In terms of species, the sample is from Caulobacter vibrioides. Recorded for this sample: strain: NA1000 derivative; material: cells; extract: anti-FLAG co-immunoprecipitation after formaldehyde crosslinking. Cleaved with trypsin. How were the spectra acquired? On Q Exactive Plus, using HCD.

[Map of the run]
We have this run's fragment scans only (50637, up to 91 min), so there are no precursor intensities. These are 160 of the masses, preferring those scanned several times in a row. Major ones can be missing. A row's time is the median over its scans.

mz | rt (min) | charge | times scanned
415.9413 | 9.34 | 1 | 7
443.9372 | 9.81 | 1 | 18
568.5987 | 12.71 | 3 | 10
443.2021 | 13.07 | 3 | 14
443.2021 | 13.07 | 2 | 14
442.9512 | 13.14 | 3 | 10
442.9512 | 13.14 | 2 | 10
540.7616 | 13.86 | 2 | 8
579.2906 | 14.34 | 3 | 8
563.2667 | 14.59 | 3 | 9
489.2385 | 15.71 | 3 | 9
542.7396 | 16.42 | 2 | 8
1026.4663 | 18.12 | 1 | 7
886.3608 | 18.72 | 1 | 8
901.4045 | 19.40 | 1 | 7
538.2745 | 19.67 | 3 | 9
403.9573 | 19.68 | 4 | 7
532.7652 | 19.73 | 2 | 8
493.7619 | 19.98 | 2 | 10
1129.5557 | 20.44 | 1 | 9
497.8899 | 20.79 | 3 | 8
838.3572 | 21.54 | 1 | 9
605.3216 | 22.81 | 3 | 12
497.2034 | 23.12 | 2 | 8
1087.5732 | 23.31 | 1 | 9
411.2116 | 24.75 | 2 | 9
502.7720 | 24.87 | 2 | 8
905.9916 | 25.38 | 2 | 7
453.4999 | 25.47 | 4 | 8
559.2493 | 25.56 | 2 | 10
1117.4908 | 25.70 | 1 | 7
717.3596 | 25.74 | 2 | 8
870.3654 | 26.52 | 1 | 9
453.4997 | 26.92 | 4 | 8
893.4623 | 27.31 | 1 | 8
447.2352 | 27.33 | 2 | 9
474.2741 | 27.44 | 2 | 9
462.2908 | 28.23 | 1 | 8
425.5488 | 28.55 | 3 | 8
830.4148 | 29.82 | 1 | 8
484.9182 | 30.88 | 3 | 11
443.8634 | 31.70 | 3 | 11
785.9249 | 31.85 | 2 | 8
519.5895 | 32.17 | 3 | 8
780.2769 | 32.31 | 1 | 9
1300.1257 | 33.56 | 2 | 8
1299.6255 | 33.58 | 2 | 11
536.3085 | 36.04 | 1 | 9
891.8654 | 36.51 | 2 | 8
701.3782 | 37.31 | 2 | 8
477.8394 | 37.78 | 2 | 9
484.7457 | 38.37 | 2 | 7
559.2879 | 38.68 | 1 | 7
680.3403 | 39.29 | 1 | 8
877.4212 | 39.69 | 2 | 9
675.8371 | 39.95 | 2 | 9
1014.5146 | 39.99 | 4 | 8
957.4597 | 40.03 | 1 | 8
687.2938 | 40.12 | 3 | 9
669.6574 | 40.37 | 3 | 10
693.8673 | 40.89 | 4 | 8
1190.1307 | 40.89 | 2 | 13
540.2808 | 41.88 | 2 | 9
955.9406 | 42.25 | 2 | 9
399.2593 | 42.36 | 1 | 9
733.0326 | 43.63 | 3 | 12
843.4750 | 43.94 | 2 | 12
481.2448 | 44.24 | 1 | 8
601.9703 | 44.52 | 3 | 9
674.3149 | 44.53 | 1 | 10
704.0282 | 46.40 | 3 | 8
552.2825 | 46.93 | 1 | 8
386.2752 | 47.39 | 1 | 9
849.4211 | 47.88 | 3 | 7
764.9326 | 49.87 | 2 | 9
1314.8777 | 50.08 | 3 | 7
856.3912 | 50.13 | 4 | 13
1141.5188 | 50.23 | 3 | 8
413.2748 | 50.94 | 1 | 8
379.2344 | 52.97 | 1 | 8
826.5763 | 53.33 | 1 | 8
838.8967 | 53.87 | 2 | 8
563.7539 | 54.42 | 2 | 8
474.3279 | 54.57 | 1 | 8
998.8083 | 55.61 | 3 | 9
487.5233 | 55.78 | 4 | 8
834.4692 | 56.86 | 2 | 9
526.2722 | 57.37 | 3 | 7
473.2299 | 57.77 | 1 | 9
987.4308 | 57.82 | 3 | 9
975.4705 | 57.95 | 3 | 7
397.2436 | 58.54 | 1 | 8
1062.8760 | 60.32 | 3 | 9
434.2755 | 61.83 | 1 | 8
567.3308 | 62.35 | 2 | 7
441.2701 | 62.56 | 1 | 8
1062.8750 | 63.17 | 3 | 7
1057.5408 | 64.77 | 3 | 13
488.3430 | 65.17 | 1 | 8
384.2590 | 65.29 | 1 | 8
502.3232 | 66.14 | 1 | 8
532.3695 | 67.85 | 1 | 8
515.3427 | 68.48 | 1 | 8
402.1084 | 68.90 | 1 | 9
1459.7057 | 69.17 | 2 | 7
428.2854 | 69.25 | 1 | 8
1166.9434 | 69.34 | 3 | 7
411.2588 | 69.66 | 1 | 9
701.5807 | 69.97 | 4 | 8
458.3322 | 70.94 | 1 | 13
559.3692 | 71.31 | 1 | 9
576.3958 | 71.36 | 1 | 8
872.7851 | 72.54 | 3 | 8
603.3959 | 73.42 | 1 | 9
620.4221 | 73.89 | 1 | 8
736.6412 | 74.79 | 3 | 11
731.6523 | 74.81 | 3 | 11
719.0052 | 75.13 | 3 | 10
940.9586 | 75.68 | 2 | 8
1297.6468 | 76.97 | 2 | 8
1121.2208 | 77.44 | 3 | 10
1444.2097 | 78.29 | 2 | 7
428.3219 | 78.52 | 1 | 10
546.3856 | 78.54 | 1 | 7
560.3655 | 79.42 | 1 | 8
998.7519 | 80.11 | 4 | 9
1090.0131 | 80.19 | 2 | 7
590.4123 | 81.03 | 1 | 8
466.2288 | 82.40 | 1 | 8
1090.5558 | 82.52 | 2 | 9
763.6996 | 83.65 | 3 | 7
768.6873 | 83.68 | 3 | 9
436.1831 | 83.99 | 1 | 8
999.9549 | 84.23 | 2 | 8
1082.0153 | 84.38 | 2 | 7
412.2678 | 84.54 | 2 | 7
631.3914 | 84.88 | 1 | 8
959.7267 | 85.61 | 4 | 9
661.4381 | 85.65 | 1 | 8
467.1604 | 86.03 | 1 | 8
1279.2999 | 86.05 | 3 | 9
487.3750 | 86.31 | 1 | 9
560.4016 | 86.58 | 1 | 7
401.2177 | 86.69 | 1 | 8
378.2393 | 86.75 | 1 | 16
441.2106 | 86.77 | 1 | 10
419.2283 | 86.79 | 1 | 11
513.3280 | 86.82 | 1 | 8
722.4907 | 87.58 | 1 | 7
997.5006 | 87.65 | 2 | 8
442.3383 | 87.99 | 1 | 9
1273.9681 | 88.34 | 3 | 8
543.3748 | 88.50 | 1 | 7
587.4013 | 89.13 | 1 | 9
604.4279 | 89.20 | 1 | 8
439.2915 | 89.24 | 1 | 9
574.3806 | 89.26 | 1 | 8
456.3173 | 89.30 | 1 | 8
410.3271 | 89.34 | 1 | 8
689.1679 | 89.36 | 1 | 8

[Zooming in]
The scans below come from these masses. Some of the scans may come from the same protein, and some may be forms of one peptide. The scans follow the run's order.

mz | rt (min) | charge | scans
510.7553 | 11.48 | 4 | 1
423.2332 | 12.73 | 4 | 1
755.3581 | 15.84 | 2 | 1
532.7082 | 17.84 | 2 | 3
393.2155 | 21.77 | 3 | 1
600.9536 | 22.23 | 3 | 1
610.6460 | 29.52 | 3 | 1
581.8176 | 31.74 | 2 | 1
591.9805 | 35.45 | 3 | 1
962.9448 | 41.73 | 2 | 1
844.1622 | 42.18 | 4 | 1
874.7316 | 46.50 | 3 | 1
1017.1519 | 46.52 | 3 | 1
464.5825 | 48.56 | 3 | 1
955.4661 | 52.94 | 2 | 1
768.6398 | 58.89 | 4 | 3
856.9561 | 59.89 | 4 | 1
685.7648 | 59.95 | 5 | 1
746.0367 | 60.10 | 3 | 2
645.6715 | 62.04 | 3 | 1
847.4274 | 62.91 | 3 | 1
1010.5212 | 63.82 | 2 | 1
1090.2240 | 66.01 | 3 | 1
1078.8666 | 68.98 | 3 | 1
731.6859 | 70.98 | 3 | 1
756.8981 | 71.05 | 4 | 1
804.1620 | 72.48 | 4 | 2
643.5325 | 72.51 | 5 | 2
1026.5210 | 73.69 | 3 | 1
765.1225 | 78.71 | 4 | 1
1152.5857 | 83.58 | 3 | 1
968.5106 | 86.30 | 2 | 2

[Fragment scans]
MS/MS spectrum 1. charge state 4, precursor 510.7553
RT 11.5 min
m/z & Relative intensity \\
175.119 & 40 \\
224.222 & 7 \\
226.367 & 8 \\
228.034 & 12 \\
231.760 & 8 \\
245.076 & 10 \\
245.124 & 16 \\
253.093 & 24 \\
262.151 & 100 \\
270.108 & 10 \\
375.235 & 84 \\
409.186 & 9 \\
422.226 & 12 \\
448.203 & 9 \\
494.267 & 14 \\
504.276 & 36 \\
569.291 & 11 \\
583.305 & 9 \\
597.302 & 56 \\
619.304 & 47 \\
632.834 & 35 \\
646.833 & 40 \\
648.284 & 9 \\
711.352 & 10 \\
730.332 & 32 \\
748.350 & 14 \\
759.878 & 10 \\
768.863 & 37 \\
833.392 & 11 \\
Potential peptides:
#1 LKHDHRHPDGVEDELSR	confident, 99%
Fragment assignments: 262.151 y2 | 375.235 y3 | 597.302 b10²⁺ | 619.304 y5 | 646.833 b11²⁺ | 175.119 y1 | 768.863 b13²⁺ | 504.276 y4 | 730.332 y6-H2O | 253.093 internal HD | 245.124 y2-NH3 | 748.350 y6 | 494.267 b4 | 833.392 b14²⁺ | 245.076 internal ED | 711.352 b12²⁺ | 270.108 internal PDG

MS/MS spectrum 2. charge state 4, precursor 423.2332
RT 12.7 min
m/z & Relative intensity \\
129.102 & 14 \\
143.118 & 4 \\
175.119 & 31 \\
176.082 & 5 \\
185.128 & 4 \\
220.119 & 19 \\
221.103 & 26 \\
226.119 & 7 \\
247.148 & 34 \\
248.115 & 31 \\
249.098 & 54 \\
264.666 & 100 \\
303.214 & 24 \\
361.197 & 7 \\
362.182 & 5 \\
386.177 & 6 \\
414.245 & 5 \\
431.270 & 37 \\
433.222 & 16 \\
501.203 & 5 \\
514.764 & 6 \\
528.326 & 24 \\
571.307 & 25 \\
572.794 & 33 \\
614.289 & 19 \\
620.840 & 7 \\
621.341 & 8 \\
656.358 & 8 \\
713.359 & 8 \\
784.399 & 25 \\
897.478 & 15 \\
Potential peptides:
#1 QHIAVLDRNDPQKR	confident, 99%
Fragment assignments: 264.666 y4²⁺ | 249.098 b2-NH3 | 431.270 y3 | 572.794 b10-H2O²⁺ | 248.115 b2-H2O | 175.119 y1 | 571.307 y9²⁺ | 528.326 y4 | 303.214 y2 | 433.222 b4-NH3 | 656.358 y11²⁺ | 621.341 y10²⁺ 13C | 361.197 b3-H2O | 620.840 y10²⁺ | 226.119 internal PQ | 386.177 internal DRN | 514.764 y8²⁺ | 501.203 internal DRND | 362.182 b3-NH3 | 414.245 y3-NH3 | 185.128 internal IA

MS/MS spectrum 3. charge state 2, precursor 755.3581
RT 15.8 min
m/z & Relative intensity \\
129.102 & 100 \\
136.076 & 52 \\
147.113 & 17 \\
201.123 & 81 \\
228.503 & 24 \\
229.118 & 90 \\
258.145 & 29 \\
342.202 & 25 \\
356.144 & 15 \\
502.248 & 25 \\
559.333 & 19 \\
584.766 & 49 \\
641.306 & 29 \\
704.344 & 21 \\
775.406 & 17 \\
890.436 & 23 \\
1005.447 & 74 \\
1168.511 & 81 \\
Potential peptides:
#1 EVLYDDTDARGGAK	probable, 90%
Fragment assignments: 129.102 y1-H2O | 229.118 b2 | 1168.511 y11 | 201.123 a2 | 1005.447 y10 | 136.076 immonium Y | 584.766 y11²⁺ | 641.306 y12²⁺ | 258.145 y3-NH3 | 342.202 b3 | 890.436 y9 | 559.333 y6 | 775.406 y8 | 147.113 y1

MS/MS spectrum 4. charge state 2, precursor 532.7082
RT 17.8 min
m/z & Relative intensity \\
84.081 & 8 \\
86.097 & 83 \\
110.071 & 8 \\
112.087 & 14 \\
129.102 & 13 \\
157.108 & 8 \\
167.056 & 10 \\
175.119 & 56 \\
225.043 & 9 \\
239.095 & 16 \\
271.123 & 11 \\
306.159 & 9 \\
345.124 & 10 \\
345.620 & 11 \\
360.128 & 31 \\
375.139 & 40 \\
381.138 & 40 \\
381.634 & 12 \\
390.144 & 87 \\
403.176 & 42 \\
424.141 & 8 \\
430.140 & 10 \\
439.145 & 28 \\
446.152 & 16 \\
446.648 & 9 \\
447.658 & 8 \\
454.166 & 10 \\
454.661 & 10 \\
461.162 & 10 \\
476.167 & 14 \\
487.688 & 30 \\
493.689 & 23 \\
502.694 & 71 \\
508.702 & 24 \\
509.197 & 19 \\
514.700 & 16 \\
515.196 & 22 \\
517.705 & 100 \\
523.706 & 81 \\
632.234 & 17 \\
Potential peptides: unknown

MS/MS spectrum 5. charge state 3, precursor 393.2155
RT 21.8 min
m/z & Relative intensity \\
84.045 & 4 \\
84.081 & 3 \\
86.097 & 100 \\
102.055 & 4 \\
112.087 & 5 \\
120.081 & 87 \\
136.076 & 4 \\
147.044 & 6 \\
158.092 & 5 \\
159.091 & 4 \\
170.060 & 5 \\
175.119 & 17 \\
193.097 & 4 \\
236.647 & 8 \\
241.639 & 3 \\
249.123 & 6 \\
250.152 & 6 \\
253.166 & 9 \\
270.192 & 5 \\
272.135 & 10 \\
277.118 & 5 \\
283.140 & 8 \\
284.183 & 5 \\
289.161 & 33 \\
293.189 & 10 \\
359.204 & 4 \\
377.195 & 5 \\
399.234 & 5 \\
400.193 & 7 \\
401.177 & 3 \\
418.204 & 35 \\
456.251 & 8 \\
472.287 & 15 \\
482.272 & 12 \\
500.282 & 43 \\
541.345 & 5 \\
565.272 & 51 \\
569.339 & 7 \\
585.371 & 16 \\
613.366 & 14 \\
Potential peptides:
#1 IRETIFENR	confident, 99%
Fragment assignments: 86.097 immonium L/I | 120.081 immonium F | 565.272 y4 | 500.282 b4 | 418.204 y3 | 289.161 y2 | 175.119 y1 | 585.371 a5 | 472.287 a4 | 613.366 b5 | 482.272 b4-H2O | 272.135 y2-NH3 | 253.166 b2-NH3 | 283.140 y4²⁺ | 400.193 y3-H2O | 249.123 internal FE-CO | 277.118 internal FE | 112.087 immonium R-NH3 | 399.234 b3 | 158.092 y1-NH3 | 270.192 b2 | 102.055 immonium E | 84.045 immonium E-H2O | 241.639 b4-H2O²⁺ | 401.177 y3-NH3

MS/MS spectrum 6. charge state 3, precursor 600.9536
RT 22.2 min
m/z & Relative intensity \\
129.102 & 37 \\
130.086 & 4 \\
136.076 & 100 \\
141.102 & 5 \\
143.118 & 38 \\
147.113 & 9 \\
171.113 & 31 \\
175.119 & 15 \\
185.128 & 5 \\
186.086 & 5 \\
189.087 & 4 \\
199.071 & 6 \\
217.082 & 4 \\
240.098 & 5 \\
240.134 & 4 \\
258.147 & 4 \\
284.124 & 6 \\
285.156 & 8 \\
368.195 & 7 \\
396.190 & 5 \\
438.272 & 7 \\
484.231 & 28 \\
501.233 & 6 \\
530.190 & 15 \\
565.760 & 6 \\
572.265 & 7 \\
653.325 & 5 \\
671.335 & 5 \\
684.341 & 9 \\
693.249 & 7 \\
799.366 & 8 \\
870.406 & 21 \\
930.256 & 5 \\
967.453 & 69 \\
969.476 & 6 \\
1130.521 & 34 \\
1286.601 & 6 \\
Potential peptides:
#1 VASEQGVYPADMDYKK	confident, 99%
Fragment assignments: 136.076 immonium Y | 967.453 y8 | 143.118 a2 | 129.102 y1-H2O | 1130.521 y9 | 171.113 b2 | 484.231 y8²⁺ | 870.406 y7 | 530.190 internal PADMD | 147.113 y1 | 684.341 y5 | 799.366 y6 | 285.156 internal QGV | 572.265 b6 | 438.272 y3 | 284.124 internal PAD | 565.760 y9²⁺ | 199.071 internal SE-H2O | 1286.601 y11 | 671.335 b7 | 653.325 b7-H2O | 186.086 internal QG | 217.082 internal SE | 258.147 b3 | 130.086 y1-NH3 | 240.134 b3-H2O | 189.087 internal SE-CO

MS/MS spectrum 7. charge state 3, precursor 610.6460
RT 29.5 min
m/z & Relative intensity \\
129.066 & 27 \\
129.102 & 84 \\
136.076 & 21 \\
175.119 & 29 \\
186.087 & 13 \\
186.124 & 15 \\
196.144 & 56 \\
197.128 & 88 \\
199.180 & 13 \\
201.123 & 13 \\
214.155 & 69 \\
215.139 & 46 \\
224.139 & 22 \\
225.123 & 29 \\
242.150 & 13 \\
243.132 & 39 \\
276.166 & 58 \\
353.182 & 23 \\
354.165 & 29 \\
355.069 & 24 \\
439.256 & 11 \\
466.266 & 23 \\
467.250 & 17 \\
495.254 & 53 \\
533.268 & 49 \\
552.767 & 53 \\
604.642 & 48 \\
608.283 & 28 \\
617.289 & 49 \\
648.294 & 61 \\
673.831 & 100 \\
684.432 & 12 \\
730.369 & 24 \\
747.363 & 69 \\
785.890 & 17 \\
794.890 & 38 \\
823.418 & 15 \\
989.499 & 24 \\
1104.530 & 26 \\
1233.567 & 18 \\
Potential peptides:
#1 QIEILEDGGKVDQETR	confident, 99%
Fragment assignments: 673.831 y12²⁺ | 214.155 a2 | 747.363 y6 | 648.294 y5 | 276.166 y2 | 495.254 y9²⁺ | 552.767 y10²⁺ | 617.289 y11²⁺ | 533.268 y4 | 604.642 prec-H2O³⁺ | 215.139 internal IE-CO | 243.132 internal IE | 794.890 y14²⁺ | 175.119 y1 | 354.165 b3-NH3 | 225.123 b2-NH3 | 608.283 y11-H2O²⁺ | 1104.530 y10 | 989.499 y9 | 730.369 y13²⁺ | 466.266 b4-H2O | 353.182 b3-H2O | 224.139 b2-H2O | 1233.567 y11 | 467.250 b4-NH3 | 785.890 y14-H2O²⁺ | 823.418 b7-H2O | 186.124 internal GK | 242.150 b2

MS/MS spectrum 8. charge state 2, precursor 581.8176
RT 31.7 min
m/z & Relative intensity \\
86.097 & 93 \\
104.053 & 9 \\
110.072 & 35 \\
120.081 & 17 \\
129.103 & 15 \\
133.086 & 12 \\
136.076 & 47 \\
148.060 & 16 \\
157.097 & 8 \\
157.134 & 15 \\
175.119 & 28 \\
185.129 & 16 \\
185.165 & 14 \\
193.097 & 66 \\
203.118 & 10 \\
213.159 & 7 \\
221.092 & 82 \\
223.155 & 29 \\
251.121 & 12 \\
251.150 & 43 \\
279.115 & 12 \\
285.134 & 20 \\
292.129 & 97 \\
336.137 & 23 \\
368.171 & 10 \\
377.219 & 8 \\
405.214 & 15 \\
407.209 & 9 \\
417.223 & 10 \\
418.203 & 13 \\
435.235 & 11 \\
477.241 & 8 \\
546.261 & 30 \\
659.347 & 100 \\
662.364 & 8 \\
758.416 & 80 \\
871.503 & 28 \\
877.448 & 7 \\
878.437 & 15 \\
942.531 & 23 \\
Potential peptides:
#1 GYALVLQNER	confident, 99%
Fragment assignments: 659.347 y5 | 292.129 b3 | 86.097 immonium L/I | 221.092 b2 | 758.416 y6 | 193.097 a2 | 136.076 immonium Y | 546.261 y4 | 871.503 y7 | 175.119 y1 | 942.531 y8 | 185.129 internal AL | 405.214 b4 | 157.134 internal AL-CO | 185.165 internal LV-CO | 418.203 y3 | 377.219 a4 | 213.159 internal LV

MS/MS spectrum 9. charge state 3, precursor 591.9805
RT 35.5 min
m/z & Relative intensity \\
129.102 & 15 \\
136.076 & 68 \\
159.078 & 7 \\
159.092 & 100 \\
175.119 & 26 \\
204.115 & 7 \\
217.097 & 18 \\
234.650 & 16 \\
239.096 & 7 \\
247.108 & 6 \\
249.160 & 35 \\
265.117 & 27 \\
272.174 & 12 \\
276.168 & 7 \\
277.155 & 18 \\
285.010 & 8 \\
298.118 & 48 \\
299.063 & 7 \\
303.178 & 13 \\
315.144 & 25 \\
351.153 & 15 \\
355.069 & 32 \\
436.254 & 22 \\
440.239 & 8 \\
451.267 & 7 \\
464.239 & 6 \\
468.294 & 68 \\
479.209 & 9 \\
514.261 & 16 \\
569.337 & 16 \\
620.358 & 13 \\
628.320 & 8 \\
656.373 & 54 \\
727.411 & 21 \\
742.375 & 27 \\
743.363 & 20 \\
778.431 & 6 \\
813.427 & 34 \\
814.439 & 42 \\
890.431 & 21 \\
Potential peptides:
#1 WLKGDAAAFSASTPPVR	confident, 99%
Fragment assignments: 159.092 immonium W | 468.294 y4 | 656.373 y6 | 814.439 y8 | 813.427 b8 | 175.119 y1 | 727.411 y7 | 569.337 y5 | 234.650 y4²⁺ | 272.174 a2 | 159.078 internal SA | 451.267 y4-NH3 | 276.168 y5-H2O²⁺

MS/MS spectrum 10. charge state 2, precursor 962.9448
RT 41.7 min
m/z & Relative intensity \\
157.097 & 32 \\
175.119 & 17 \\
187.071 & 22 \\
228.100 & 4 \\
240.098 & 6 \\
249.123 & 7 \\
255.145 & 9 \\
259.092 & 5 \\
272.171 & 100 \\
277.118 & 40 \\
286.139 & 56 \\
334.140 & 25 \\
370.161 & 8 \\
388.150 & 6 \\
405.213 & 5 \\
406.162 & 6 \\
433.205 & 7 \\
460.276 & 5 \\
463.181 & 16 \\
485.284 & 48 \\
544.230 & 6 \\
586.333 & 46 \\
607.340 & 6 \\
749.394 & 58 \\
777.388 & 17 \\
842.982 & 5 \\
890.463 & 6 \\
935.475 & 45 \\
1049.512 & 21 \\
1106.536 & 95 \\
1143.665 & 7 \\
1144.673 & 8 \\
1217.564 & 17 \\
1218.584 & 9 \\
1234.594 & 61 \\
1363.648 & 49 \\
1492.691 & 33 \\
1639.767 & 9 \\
Potential peptides:
#1 VGEFEEQGNWYTGGVPR	confident, 99%
Fragment assignments: 272.171 y2 | 1106.536 y10 | 1234.594 y11 | 749.394 y7 | 286.139 b3 | 1363.648 y12 | 485.284 y5 | 586.333 y6 | 935.475 y8 | 277.118 internal EF | 1492.691 y13 | 157.097 b2 | 334.140 internal GEF | 187.071 internal GE | 1049.512 y9 | 175.119 y1 | 1217.564 y11-NH3 | 463.181 internal GEFE | 255.145 y2-NH3 | 1639.767 y14 | 433.205 b4 | 249.123 internal EF-CO | 406.162 internal EFE | 388.150 internal EFE-H2O | 405.213 a4 | 259.092 internal EE

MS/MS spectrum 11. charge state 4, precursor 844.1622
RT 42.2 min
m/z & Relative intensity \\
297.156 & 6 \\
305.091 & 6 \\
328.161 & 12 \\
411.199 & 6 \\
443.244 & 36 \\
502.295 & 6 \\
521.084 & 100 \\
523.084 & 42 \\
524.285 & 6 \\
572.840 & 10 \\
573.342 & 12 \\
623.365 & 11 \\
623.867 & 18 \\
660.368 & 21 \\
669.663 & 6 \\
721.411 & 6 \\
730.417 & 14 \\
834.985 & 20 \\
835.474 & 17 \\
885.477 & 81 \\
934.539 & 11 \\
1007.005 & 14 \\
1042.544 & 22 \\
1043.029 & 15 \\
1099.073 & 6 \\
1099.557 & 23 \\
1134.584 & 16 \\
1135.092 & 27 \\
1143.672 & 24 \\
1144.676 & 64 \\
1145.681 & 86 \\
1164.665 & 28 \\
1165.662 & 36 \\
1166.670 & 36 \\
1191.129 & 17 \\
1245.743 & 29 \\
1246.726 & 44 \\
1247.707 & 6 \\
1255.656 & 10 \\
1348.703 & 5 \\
Potential peptides:
#1 GC[Carbamidomethyl]SSSAEWQLALAAQNHPAHAAMVPQASGAGIGK	probable, 90%
Fragment assignments: 885.477 y10 | 443.244 y10²⁺ | 1135.092 y24²⁺ 13C | 660.368 y8 | 1191.129 y25²⁺ | 1134.584 y24²⁺ | 1007.005 y21²⁺ | 1099.073 y23²⁺ | 305.091 b3 | 502.295 y6 | 297.156 internal PQA

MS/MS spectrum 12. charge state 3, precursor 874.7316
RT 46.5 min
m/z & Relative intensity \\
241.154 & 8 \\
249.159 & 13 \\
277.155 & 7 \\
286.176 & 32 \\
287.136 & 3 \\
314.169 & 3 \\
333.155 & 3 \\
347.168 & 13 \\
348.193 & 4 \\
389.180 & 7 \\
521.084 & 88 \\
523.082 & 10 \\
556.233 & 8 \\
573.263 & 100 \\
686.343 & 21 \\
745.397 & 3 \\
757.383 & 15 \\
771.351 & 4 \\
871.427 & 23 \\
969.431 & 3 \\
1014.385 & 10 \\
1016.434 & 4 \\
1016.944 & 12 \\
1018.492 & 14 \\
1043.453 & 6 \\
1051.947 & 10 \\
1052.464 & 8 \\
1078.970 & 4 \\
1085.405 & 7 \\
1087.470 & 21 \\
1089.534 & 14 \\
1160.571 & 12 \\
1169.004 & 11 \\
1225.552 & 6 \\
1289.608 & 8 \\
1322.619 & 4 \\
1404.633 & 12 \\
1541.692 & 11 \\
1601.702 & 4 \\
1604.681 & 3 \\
Potential peptides:
#1 TALYAATEEMHDEAAFNALPEGDR	confident, 99%
Fragment assignments: 573.263 y5 | 286.176 b3 | 871.427 y8 | 1087.470 y20²⁺ | 686.343 y6 | 757.383 y7 | 1089.534 y10 | 1018.492 y9 | 249.159 internal LY-CO | 347.168 y3 | 1160.571 y11 | 1404.633 y13 | 1016.944 b19-NH3²⁺ | 1541.692 y14 | 1169.004 y21²⁺ | 1051.947 y19²⁺ | 1289.608 y12 | 556.233 y5-NH3 | 277.155 internal LY | 1043.453 y19-NH3²⁺ | 1225.552 y22²⁺ | 771.351 y14²⁺ | 348.193 internal ALY | 1016.434 y18²⁺ | 1078.970 y20-NH3²⁺ | 287.136 y5²⁺ | 333.155 internal AFN | 1604.681 b15

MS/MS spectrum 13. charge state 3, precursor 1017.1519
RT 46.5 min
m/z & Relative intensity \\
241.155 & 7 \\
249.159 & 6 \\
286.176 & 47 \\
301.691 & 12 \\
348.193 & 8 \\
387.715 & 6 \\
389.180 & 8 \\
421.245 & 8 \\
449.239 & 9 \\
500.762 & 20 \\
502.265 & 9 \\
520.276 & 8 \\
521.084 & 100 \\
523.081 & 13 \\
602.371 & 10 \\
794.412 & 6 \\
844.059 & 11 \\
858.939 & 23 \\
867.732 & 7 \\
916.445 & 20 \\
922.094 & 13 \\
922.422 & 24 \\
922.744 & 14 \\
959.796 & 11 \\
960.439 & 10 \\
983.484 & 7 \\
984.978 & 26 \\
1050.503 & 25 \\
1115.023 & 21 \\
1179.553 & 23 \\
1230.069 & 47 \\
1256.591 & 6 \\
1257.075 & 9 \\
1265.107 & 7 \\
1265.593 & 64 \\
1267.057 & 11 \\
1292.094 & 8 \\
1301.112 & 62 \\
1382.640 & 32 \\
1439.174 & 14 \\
Relative to scan 12, the neutral mass is about 427.26 Da heavier. Recurring here: that scan's b3. Shifted by that mass, divided by the ion's charge: that scan's y5²⁺ to 500.762 (y9²⁺ here), y14²⁺ to 984.978 (y18²⁺ here), y18²⁺ to 1230.069 (y22²⁺ here), y19²⁺ to 1265.593 (y23²⁺ here), y20²⁺ to 1301.112 (y24²⁺ here).
Potential peptides:
#1 TALYAATEEMHDEAAFNALPEGDRLSAR	confident, 99%
Fragment assignments: 1265.593 y23²⁺ | 1301.112 y24²⁺ | 1230.069 y22²⁺ | 286.176 b3 | 1382.640 y25²⁺ | 984.978 y18²⁺ | 1050.503 y19²⁺ | 922.422 y25³⁺ 13C | 1179.553 y21²⁺ | 858.939 y16²⁺ | 1115.023 y20²⁺ | 500.762 y9²⁺ | 916.445 y17²⁺ | 1439.174 y26²⁺ | 922.094 y25³⁺ | 301.691 y5²⁺ | 602.371 y5 | 1257.075 y23-NH3²⁺ | 449.239 b4 | 502.265 b5-H2O | 1292.094 y24-H2O²⁺ | 348.193 internal ALY | 520.276 b5 | 421.245 a4 | 983.484 y9-NH3 | 387.715 y7²⁺ | 794.412 y15²⁺ | 1256.591 y23-H2O²⁺

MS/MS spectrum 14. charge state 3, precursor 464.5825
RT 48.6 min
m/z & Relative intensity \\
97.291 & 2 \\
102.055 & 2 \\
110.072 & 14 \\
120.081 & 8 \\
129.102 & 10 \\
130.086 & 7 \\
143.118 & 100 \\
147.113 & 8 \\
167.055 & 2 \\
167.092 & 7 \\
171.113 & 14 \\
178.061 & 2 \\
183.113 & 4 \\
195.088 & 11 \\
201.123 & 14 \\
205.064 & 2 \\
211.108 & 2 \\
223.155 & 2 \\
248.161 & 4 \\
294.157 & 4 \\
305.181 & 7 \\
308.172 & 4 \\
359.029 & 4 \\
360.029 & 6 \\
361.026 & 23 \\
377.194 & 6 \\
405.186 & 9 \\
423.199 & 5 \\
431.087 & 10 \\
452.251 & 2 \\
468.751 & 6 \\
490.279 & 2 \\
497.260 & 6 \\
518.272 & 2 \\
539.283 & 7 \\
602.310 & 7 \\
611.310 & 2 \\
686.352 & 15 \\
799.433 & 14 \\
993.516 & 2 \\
Potential peptides:
#1 GIEVGHIFSFGTK	confident, 99%
Fragment assignments: 143.118 a2 | 686.352 y6 | 171.113 b2 | 110.072 immonium H | 799.433 y7 | 195.088 internal GH | 129.102 y1-H2O | 147.113 y1 | 120.081 immonium F | 130.086 y1-NH3 | 167.092 internal GH-CO | 305.181 y3 | 539.283 y5 | 602.310 y11-H2O²⁺ | 468.751 y8²⁺ | 497.260 y9²⁺ | 423.199 internal EVGH | 308.172 internal GHI | 248.161 y2 | 294.157 internal VGH | 102.055 immonium E | 993.516 y9 | 452.251 y4 | 611.310 y11²⁺

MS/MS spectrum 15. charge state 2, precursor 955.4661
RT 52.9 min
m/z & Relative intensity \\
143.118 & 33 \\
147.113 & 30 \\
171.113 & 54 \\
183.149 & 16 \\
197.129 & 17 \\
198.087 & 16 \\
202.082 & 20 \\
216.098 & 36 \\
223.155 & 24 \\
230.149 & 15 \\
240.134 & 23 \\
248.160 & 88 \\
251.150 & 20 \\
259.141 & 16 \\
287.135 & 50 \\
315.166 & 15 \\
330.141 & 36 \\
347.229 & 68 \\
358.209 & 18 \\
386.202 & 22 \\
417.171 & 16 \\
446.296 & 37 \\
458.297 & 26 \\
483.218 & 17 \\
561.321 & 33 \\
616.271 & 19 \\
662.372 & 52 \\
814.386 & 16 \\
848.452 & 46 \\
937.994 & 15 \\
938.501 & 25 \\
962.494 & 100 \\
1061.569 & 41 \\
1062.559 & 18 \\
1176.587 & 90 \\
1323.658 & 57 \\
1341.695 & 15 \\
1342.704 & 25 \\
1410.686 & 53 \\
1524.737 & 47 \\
Potential peptides:
#1 VASGANSFDVNWTDVVTK	confident, 99%
Fragment assignments: 962.494 y8 | 1176.587 y10 | 248.160 y2 | 347.229 y3 | 1323.658 y11 | 171.113 b2 | 1410.686 y12 | 662.372 y6 | 287.135 internal ASGA | 1524.737 y13 | 848.452 y7 | 1061.569 y9 | 446.296 y4 | 216.098 internal ASG | 330.141 internal SGAN | 143.118 a2 | 561.321 y5 | 147.113 y1 | 240.134 b3-H2O | 386.202 b5 | 202.082 internal NS | 358.209 a5 | 483.218 b6-NH3 | 198.087 internal ASG-H2O | 230.149 a3 | 315.166 b4

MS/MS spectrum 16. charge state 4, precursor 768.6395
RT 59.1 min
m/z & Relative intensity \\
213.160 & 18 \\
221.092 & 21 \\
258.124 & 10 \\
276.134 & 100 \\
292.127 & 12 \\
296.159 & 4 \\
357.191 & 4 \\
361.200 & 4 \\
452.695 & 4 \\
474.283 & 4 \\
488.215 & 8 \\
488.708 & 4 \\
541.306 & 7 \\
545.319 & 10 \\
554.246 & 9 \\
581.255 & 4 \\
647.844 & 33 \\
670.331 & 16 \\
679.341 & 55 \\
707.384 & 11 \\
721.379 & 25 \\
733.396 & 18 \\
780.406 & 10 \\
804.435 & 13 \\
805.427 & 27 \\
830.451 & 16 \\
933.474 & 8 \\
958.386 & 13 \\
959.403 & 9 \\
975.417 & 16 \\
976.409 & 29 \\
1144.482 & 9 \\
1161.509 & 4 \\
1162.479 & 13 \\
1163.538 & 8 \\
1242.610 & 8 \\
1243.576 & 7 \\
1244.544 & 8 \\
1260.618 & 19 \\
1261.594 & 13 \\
Potential peptides: unassigned

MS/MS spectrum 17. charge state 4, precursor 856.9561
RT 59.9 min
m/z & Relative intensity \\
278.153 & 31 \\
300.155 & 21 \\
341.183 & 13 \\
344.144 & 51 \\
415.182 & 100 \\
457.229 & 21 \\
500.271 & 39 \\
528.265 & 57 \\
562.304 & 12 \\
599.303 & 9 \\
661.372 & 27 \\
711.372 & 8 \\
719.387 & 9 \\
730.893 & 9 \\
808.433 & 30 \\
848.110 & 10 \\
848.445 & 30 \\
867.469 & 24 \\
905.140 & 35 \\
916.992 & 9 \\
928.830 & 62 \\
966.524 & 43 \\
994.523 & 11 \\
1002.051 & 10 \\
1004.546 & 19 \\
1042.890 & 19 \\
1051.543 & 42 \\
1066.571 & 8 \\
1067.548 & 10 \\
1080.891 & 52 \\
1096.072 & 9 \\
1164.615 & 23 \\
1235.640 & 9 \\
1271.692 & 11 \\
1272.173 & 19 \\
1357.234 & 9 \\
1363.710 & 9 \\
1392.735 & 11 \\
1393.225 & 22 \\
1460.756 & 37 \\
Potential peptides:
#1 AIDDLIAGNPDKAEAVKDKPQALGWFVGQVMK	confident, 99%
Fragment assignments: 415.182 b4 | 928.830 y26³⁺ | 528.265 b5 | 1080.891 y30³⁺ | 344.144 internal IDD | 966.524 y27³⁺ | 1051.543 y9 | 500.271 a5 | 1460.756 y13 | 905.140 y25³⁺ | 278.153 y2 | 808.433 y7 | 848.445 y23³⁺ 13C | 661.372 y6 | 1164.615 y10 | 1393.225 y26²⁺ 13C | 300.155 b3 | 457.229 internal IDDL | 341.183 internal PDK | 562.304 y5 | 994.523 y8 | 1271.692 y23²⁺ | 1392.735 y26²⁺ | 848.110 y23³⁺ | 1235.640 y11 | 730.893 y13²⁺ | 1357.234 y25²⁺ | 1363.710 y12

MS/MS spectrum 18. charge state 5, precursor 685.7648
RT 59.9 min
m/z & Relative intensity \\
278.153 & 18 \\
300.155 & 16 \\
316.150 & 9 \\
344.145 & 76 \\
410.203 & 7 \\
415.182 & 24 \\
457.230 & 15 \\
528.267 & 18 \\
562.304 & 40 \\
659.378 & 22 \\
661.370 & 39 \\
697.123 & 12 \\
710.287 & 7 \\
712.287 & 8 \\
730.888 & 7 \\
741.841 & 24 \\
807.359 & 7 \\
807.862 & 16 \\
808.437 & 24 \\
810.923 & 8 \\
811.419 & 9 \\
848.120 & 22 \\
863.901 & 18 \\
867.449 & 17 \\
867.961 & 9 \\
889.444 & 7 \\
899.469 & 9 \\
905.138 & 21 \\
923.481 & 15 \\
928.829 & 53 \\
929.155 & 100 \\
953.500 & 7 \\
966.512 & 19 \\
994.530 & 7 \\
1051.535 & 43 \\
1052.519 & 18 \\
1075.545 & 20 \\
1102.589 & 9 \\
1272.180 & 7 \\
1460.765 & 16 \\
Same neutral mass as scan 17, in a different charge state and at about the same time. Shared peaks include that scan's y8, y9, y13, y13²⁺, y23³⁺, y25³⁺, y26³⁺ and y27³⁺.
Potential peptides:
#1 AIDDLIAGNPDKAEAVKDKPQALGWFVGQVMK	probable, 90%
Fragment assignments: 929.155 y26³⁺ 13C | 344.145 internal IDD | 928.829 y26³⁺ | 1051.535 y9 | 562.304 y5 | 661.370 y6 | 415.182 b4 | 808.437 y7 | 848.120 y23³⁺ | 905.138 y25³⁺ | 966.512 y27³⁺ | 528.267 b5 | 278.153 y2 | 1460.765 y13 | 300.155 b3 | 457.230 internal IDDL | 994.530 y8 | 730.888 y13²⁺

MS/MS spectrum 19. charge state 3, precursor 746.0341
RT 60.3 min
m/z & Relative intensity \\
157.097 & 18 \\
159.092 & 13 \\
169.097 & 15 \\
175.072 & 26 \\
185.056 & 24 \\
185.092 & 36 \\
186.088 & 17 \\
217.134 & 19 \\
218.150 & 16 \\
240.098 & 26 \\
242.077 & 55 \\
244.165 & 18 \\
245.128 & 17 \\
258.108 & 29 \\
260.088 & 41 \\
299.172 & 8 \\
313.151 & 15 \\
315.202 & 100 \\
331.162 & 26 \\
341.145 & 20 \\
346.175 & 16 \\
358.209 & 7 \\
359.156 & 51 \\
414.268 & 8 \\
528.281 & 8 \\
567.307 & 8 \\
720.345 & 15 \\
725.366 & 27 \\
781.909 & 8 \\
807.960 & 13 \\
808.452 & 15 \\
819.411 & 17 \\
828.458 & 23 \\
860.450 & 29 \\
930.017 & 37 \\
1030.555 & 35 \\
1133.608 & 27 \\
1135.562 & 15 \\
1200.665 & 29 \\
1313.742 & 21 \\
Potential peptides:
#1 DSGVEWLGQMPAHWEVVPAK	probable, 90%
Fragment assignments: 315.202 y3 | 242.077 b3-H2O | 359.156 b4 | 260.088 b3 | 725.366 y13²⁺ | 1133.608 y10 | 175.072 a2 | 331.162 a4 | 185.056 b2-H2O | 828.458 y7 | 341.145 b4-H2O | 157.097 internal GV | 186.088 internal GQ | 218.150 y2 | 169.097 internal PA | 720.345 internal PAHWEV | 159.092 immonium W | 781.909 y14²⁺ | 299.172 internal LGQ | 567.307 y10²⁺ | 528.281 internal VEWL | 414.268 y4
Likely also present: SSTTPFTSLLGLGISTDAKNPK (3+, m/z 745.73): 244.165 y2 | 358.209 y3 | 860.450 y8 | 1030.555 y10 | 1313.742 y13

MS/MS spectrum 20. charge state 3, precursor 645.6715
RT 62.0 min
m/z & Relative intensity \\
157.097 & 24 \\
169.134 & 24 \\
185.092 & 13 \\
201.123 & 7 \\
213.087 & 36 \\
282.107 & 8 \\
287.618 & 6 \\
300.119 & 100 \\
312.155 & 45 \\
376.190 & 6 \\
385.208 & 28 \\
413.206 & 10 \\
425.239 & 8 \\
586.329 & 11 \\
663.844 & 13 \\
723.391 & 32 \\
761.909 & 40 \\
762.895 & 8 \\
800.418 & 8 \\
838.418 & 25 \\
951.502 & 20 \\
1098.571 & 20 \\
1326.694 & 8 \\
Potential peptides:
#1 SPDLPVDIFLDHGVTGPR	confident, 99%
Fragment assignments: 300.119 b3 | 312.155 internal PVD | 761.909 y14²⁺ | 213.087 internal PD | 723.391 y7 | 385.208 a4 | 838.418 y8 | 157.097 a2 | 1098.571 y10 | 951.502 y9 | 663.844 y12²⁺ | 185.092 b2 | 586.329 y6 | 413.206 b4 | 1326.694 y12 | 425.239 internal DLPV | 282.107 b3-H2O | 201.123 internal VT | 376.190 internal DIF

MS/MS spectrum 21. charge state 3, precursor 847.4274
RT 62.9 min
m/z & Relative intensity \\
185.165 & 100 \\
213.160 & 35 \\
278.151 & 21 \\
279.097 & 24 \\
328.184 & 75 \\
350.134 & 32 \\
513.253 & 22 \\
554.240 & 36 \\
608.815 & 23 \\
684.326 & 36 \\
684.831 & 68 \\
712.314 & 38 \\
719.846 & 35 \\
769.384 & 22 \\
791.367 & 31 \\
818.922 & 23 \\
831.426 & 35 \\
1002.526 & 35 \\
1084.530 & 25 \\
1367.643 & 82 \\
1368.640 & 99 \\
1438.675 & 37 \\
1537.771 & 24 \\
Potential peptides:
#1 VLDYADNLVVAPWGHVIVC[Carbamidomethyl]EDR	probable, 90%
Fragment assignments: 185.165 a2 | 1368.640 y11 13C | 1367.643 y11 | 328.184 b3 | 1438.675 y12 | 684.326 y11²⁺ | 719.846 y12²⁺ | 213.160 b2 | 350.134 internal DYA | 791.367 b7 | 1084.530 y9 | 1537.771 y13 | 279.097 internal DY | 818.922 y14²⁺ | 769.384 y13²⁺

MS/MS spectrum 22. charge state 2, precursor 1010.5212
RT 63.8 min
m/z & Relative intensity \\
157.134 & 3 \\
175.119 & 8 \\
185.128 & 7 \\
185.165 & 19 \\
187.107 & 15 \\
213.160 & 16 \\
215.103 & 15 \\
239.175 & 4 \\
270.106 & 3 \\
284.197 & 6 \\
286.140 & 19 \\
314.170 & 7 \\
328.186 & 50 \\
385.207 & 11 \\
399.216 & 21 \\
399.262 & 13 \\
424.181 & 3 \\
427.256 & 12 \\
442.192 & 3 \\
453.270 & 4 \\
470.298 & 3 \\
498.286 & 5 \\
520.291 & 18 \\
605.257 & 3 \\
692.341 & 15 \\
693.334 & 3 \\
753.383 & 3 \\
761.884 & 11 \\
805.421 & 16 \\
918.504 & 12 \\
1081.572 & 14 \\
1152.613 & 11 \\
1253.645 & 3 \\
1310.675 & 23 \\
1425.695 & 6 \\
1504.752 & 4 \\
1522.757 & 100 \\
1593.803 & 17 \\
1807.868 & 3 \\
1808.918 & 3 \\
Potential peptides:
#1 LVDVAPDGTAYILGDTIMR	confident, 99%
Fragment assignments: 1522.757 y14 | 328.186 b3 | 1310.675 y12 | 286.140 internal DVA | 185.165 a2 | 520.291 y4 | 1593.803 y15 | 805.421 y7 | 213.160 b2 | 187.107 internal VD-CO | 215.103 internal VD | 692.341 y6 | 1081.572 y9 | 399.262 a4 | 427.256 b4 | 918.504 y8 | 761.884 y14²⁺ | 385.207 internal VDVA | 1152.613 y10 | 175.119 y1 | 314.170 internal VDV | 284.197 internal ILG | 1425.695 y13 | 498.286 b5 | 1504.752 y14-H2O | 1807.868 y17 | 1253.645 y11 | 270.106 internal PDG | 470.298 a5 | 753.383 y14-NH3²⁺ | 442.192 internal PDGTA | 605.257 internal PDGTAY

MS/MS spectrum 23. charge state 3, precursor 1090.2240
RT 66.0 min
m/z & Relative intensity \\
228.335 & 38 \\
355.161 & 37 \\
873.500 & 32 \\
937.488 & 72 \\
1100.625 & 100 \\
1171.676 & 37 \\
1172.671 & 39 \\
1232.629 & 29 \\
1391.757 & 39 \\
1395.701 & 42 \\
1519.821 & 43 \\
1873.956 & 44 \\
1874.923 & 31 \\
Potential peptides:
#1 GKDFQSLNTAGLYPAGEGAGYAGGILSAAVDGIK	possible, 60%
#2 anything else	possible, 40%
Fragment assignments: 1100.625 y12 | 937.488 y21²⁺ | 1873.956 y21 | 1519.821 y17 | 1395.701 b13 | 1172.671 y13 13C | 1391.757 y15 | 355.161 internal PAGE | 1171.676 y13 | 873.500 y9 | 1232.629 b12

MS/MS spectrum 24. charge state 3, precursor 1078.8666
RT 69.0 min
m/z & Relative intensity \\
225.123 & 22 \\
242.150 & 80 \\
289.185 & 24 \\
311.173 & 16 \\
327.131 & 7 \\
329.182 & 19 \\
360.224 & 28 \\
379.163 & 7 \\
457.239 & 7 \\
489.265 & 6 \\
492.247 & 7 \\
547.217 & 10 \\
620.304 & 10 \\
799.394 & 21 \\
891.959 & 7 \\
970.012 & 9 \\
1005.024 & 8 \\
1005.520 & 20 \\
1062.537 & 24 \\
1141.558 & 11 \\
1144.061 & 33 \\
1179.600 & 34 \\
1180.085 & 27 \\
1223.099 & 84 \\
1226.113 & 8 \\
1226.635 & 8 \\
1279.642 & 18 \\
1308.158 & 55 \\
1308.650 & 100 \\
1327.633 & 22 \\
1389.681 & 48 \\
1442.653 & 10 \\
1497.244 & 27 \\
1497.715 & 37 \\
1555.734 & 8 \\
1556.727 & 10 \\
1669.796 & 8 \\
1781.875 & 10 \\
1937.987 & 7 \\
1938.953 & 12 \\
Potential peptides:
#1 LQSQYGLSAYDAGVLIIDADRADYFEAAAK	confident, 99%
Fragment assignments: 1308.650 y25²⁺ 13C | 1223.099 y23²⁺ | 242.150 b2 | 1308.158 y25²⁺ | 1389.681 y26²⁺ | 1179.600 y22²⁺ | 1144.061 y21²⁺ | 360.224 y4 | 1497.244 y28²⁺ | 1062.537 y20²⁺ | 289.185 y3 | 1327.633 y12 | 225.123 b2-NH3 | 799.394 y7 | 329.182 b3 | 1279.642 y24²⁺ | 311.173 b3-H2O | 1141.558 y10 | 1781.875 y16 | 620.304 b5 | 1556.727 y14 13C | 1442.653 y13 | 1005.024 y19²⁺ | 1555.734 y14 | 379.163 internal SQY | 1937.987 y18 | 457.239 b4 | 489.265 y5

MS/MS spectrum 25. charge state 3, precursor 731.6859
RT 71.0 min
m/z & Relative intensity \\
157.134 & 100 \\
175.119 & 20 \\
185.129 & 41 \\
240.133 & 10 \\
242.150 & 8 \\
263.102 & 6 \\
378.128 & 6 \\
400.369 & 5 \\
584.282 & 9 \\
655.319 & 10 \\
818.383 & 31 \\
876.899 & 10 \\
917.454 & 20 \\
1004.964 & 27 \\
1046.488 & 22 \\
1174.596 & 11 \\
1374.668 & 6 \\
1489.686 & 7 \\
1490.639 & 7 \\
Potential peptides:
#1 ALGSIDFDAEKEVYAFFDR	confident, 99%
Fragment assignments: 157.134 a2 | 185.129 b2 | 818.383 y6 | 1004.964 y17²⁺ | 1046.488 y8 | 175.119 y1 | 917.454 y7 | 1174.596 y9 | 655.319 y5 | 584.282 y4 | 242.150 b3 | 1489.686 y12 | 1374.668 y11 | 378.128 internal DFD | 263.102 internal DF

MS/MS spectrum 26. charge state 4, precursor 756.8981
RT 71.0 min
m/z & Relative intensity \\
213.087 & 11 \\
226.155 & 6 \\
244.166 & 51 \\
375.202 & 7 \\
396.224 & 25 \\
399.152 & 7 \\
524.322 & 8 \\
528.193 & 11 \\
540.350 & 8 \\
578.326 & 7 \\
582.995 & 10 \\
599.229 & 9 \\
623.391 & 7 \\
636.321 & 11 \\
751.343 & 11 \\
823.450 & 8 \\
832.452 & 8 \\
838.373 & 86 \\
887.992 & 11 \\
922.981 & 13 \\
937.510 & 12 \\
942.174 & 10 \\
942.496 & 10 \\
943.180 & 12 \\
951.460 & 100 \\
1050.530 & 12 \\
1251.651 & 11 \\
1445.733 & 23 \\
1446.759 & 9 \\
Potential peptides:
#1 EAPDGEEALKNLLAKPANLVISDFNMPK	probable, 90%
Fragment assignments: 951.460 y8 | 838.373 y7 | 244.166 y2 | 396.224 internal PANL | 1445.733 y13 | 922.981 b18-NH3²⁺ | 1050.530 y9 | 751.343 y6 | 636.321 y5 | 213.087 internal PD | 528.193 internal PDGEE | 942.174 y26³⁺ | 599.229 b6 | 375.202 y3 | 399.152 internal PDGE | 226.155 y2-H2O

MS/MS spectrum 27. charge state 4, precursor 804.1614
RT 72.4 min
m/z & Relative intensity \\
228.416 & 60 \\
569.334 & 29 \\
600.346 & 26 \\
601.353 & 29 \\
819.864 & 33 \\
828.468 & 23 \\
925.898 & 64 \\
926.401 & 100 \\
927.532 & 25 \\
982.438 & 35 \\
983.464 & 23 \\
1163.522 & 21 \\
Potential peptides:
#1 SKEEAHDYRYFPDPDLLPLVLDPAWVK	probable, 90%
Fragment assignments: 926.401 b15²⁺ 13C | 925.898 b15²⁺ | 982.438 b16²⁺ | 819.864 b13²⁺ | 569.334 y10²⁺ | 600.346 y5 | 927.532 y8 | 828.468 y7

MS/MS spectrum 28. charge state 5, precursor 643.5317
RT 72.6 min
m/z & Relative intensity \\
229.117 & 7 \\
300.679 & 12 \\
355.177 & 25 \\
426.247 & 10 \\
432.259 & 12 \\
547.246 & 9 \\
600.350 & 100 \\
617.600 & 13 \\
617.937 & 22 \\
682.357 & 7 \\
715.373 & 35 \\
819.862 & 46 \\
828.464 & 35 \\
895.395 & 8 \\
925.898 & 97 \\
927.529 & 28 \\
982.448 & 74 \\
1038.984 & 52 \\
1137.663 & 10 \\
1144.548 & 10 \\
Same neutral mass as scan 27, at another charge and at about the same time. Recurring here: that scan's b13²⁺, b15²⁺, b16²⁺, y5, y7 and y8.
Potential peptides:
#1 SKEEAHDYRYFPDPDLLPLVLDPAWVK	probable, 90%
Fragment assignments: 600.350 y5 | 925.898 b15²⁺ | 982.448 b16²⁺ | 1038.984 b17²⁺ | 819.862 b13²⁺ | 828.464 y7 | 715.373 y6 | 927.529 y8 | 355.177 internal PAW | 617.937 b15³⁺ 13C | 617.600 b15³⁺ | 432.259 y3 | 300.679 y5²⁺ | 1137.663 y10 | 229.117 internal DL

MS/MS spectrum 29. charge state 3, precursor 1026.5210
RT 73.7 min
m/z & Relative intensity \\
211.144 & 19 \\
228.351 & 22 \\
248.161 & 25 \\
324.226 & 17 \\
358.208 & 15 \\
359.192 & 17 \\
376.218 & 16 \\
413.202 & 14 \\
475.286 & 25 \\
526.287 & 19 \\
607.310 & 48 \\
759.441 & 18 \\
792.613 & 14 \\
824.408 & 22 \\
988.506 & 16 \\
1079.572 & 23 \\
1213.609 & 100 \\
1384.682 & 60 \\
Potential peptides:
#1 SDIPIIAQDADLAAWLGNPQNDGQVVQTK	probable, 90%
Fragment assignments: 1213.609 y11 | 1384.682 y13 | 607.310 y11²⁺ | 248.161 y2 | 475.286 y4 | 211.144 internal IP | 526.287 b5 | 759.441 y7 | 359.192 y3-NH3 | 324.226 internal IPI | 376.218 y3 | 988.506 y9 | 358.208 y3-H2O | 413.202 b4

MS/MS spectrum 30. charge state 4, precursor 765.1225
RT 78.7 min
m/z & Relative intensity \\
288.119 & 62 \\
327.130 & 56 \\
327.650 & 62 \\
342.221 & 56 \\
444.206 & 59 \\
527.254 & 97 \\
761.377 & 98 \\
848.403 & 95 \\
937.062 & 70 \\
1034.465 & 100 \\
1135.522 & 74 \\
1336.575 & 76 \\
Potential peptides:
#1 ADTGPIGGDLSHEFIVLAETGESAVFC[Carbamidomethyl]HK	possible, 60%
#2 anything else	possible, 40%
Fragment assignments: 1034.465 y9 | 761.377 y6 | 848.403 y7 | 1135.522 y10 | 288.119 b3 | 444.206 y3 | 327.130 b4-H2O

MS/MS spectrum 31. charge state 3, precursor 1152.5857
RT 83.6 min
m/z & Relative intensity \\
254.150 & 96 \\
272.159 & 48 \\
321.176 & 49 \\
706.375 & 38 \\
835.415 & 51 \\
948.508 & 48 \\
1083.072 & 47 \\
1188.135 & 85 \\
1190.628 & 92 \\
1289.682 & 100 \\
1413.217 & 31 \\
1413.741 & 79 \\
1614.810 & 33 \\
Potential peptides:
#1 LSAAGTEFTN[Deamidated]SPLPHTDIAQLVELIENGTISSK picked at isotope +1	probable, 85%
#2 anything else	unlikely, 15%
Fragment assignments: 1289.682 y12 | 254.150 b3-H2O | 1190.628 y11 | 1188.135 y22²⁺ | 835.415 y8 | 321.176 y3 | 272.159 b3 | 948.508 y9 | 1083.072 y20²⁺ | 706.375 y7 | 1413.217 y26²⁺

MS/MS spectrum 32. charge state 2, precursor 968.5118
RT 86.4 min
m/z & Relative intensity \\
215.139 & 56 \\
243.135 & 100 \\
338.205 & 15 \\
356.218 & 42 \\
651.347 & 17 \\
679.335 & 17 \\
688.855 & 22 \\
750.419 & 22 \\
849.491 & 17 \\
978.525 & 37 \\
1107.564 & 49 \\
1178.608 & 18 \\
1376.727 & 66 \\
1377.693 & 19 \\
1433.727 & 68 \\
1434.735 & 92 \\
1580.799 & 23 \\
Potential peptides:
#1 ELLFGPTAEEVVTDIFR	confident, 99%
Fragment assignments: 243.135 b2 | 1434.735 y13 13C | 1433.727 y13 | 1376.727 y12 | 215.139 a2 | 1107.564 y9 | 356.218 b3 | 978.525 y8 | 1580.799 y14 | 688.855 y12²⁺ | 750.419 y6 | 1178.608 y10 | 849.491 y7 | 651.347 y5 | 338.205 b3-H2O

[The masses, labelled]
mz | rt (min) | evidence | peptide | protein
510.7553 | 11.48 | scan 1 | LKHDHRHPDGVEDELSR | Secreted protein (A0A0H3C573)
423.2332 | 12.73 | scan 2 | QHIAVLDRNDPQKR | abfA
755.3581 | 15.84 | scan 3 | EVLYDDTDARGGAK | proS
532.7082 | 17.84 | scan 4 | unlabelled | -
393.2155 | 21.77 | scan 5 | IRETIFENR | murA
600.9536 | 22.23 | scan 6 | VASEQGVYPADMDYKK | ABC transporter substrate-binding protein (A0A0H3CCW7)
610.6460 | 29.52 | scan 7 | QIEILEDGGKVDQETR | gatB
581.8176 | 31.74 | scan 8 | GYALVLQNER | Acyl esterase protein (A0A0H3C6W3)
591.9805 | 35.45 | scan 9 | WLKGDAAAFSASTPPVR | Acyl esterase protein (A0A0H3C6W3)
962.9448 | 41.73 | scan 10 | VGEFEEQGNWYTGGVPR | Acyl esterase protein (A0A0H3C6W3)
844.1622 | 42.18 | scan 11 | GC[Carbamidomethyl]SSSAEWQLALAAQNHPAHAAMVPQASGAGIGK | Acyl esterase protein (A0A0H3C6W3)
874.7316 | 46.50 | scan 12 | TALYAATEEMHDEAAFNALPEGDR | proS
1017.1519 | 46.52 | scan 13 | TALYAATEEMHDEAAFNALPEGDRLSAR | proS
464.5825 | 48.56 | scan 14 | GIEVGHIFSFGTK | proS
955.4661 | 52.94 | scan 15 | VASGANSFDVNWTDVVTK | abfA
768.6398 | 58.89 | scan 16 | unlabelled | -
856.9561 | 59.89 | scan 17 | AIDDLIAGNPDKAEAVKDKPQALGWFVGQVMK | gatB
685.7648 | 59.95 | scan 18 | AIDDLIAGNPDKAEAVKDKPQALGWFVGQVMK | gatB
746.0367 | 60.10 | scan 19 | DSGVEWLGQMPAHWEVVPAK | Type I restriction-modification system specificity subunit (A0A0H3C7H7)
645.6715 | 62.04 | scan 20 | SPDLPVDIFLDHGVTGPR | potA
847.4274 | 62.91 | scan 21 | VLDYADNLVVAPWGHVIVC[Carbamidomethyl]EDR | dTDP-glucose 4,6-dehydratase (A0A0H3C7C2)
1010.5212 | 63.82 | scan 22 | LVDVAPDGTAYILGDTIMR | Acyl esterase protein (A0A0H3C6W3)
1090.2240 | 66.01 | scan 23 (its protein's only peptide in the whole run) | GKDFQSLNTAGLYPAGEGAGYAGGILSAAVDGIK (uncertain) | FAD-dependent dehydrogenase (A0A0H3C7H0), if the peptide is right (rests on one peptide)
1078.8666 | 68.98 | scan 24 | LQSQYGLSAYDAGVLIIDADRADYFEAAAK | gatB
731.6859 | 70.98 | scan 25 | ALGSIDFDAEKEVYAFFDR | Acyl esterase protein (A0A0H3C6W3)
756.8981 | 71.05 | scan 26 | EAPDGEEALKNLLAKPANLVISDFNMPK | Chemotaxis receiver domain protein cheYII (A0A0H3C4P3)
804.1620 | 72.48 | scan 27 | SKEEAHDYRYFPDPDLLPLVLDPAWVK | gatB
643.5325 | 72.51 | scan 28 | SKEEAHDYRYFPDPDLLPLVLDPAWVK | gatB
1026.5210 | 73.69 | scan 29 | SDIPIIAQDADLAAWLGNPQNDGQVVQTK | HATPase superfamily protein (A0A0H3C7A1)
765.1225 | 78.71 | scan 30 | ADTGPIGGDLSHEFIVLAETGESAVFC[Carbamidomethyl]HK (uncertain) | proS, if the peptide is right
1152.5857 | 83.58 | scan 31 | LSAAGTEFTN[Deamidated]SPLPHTDIAQLVELIENGTISSK picked at isotope +1 | gatB
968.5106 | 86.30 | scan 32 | ELLFGPTAEEVVTDIFR | proS

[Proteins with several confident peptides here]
- Scans 2 and 15: 2 peptides of non-reducing end alpha-L-arabinofuranosidase (abfA, A0A0H3C6Q9). These scans cover residues 232-249 and 300-313 of its 516 residues.
- Scans 3, 12, 13, 14 and 32: 5 peptides of Proline--tRNA ligase (proS, B8GWT1). These scans cover residues 103-119, 252-292 and 377-390 of its 443 residues. Scan 30 may belong here too.
- Scans 7, 17, 18, 24, 27, 28 and 31: 5 peptides of Aspartyl/glutamyl-tRNA(Asn/Gln) amidotransferase subunit B (gatB, Q9A5L1). These scans cover residues 256-271, 285-311, 328-357, 376-408 and 445-476 of its 498 residues.
- Scans 8, 9, 10, 11, 22 and 25: 6 peptides of Acyl esterase protein (CCNA_00989, A0A0H3C6W3). These scans cover residues 100-109, 149-199, 358-393 and 524-542 of its 633 residues.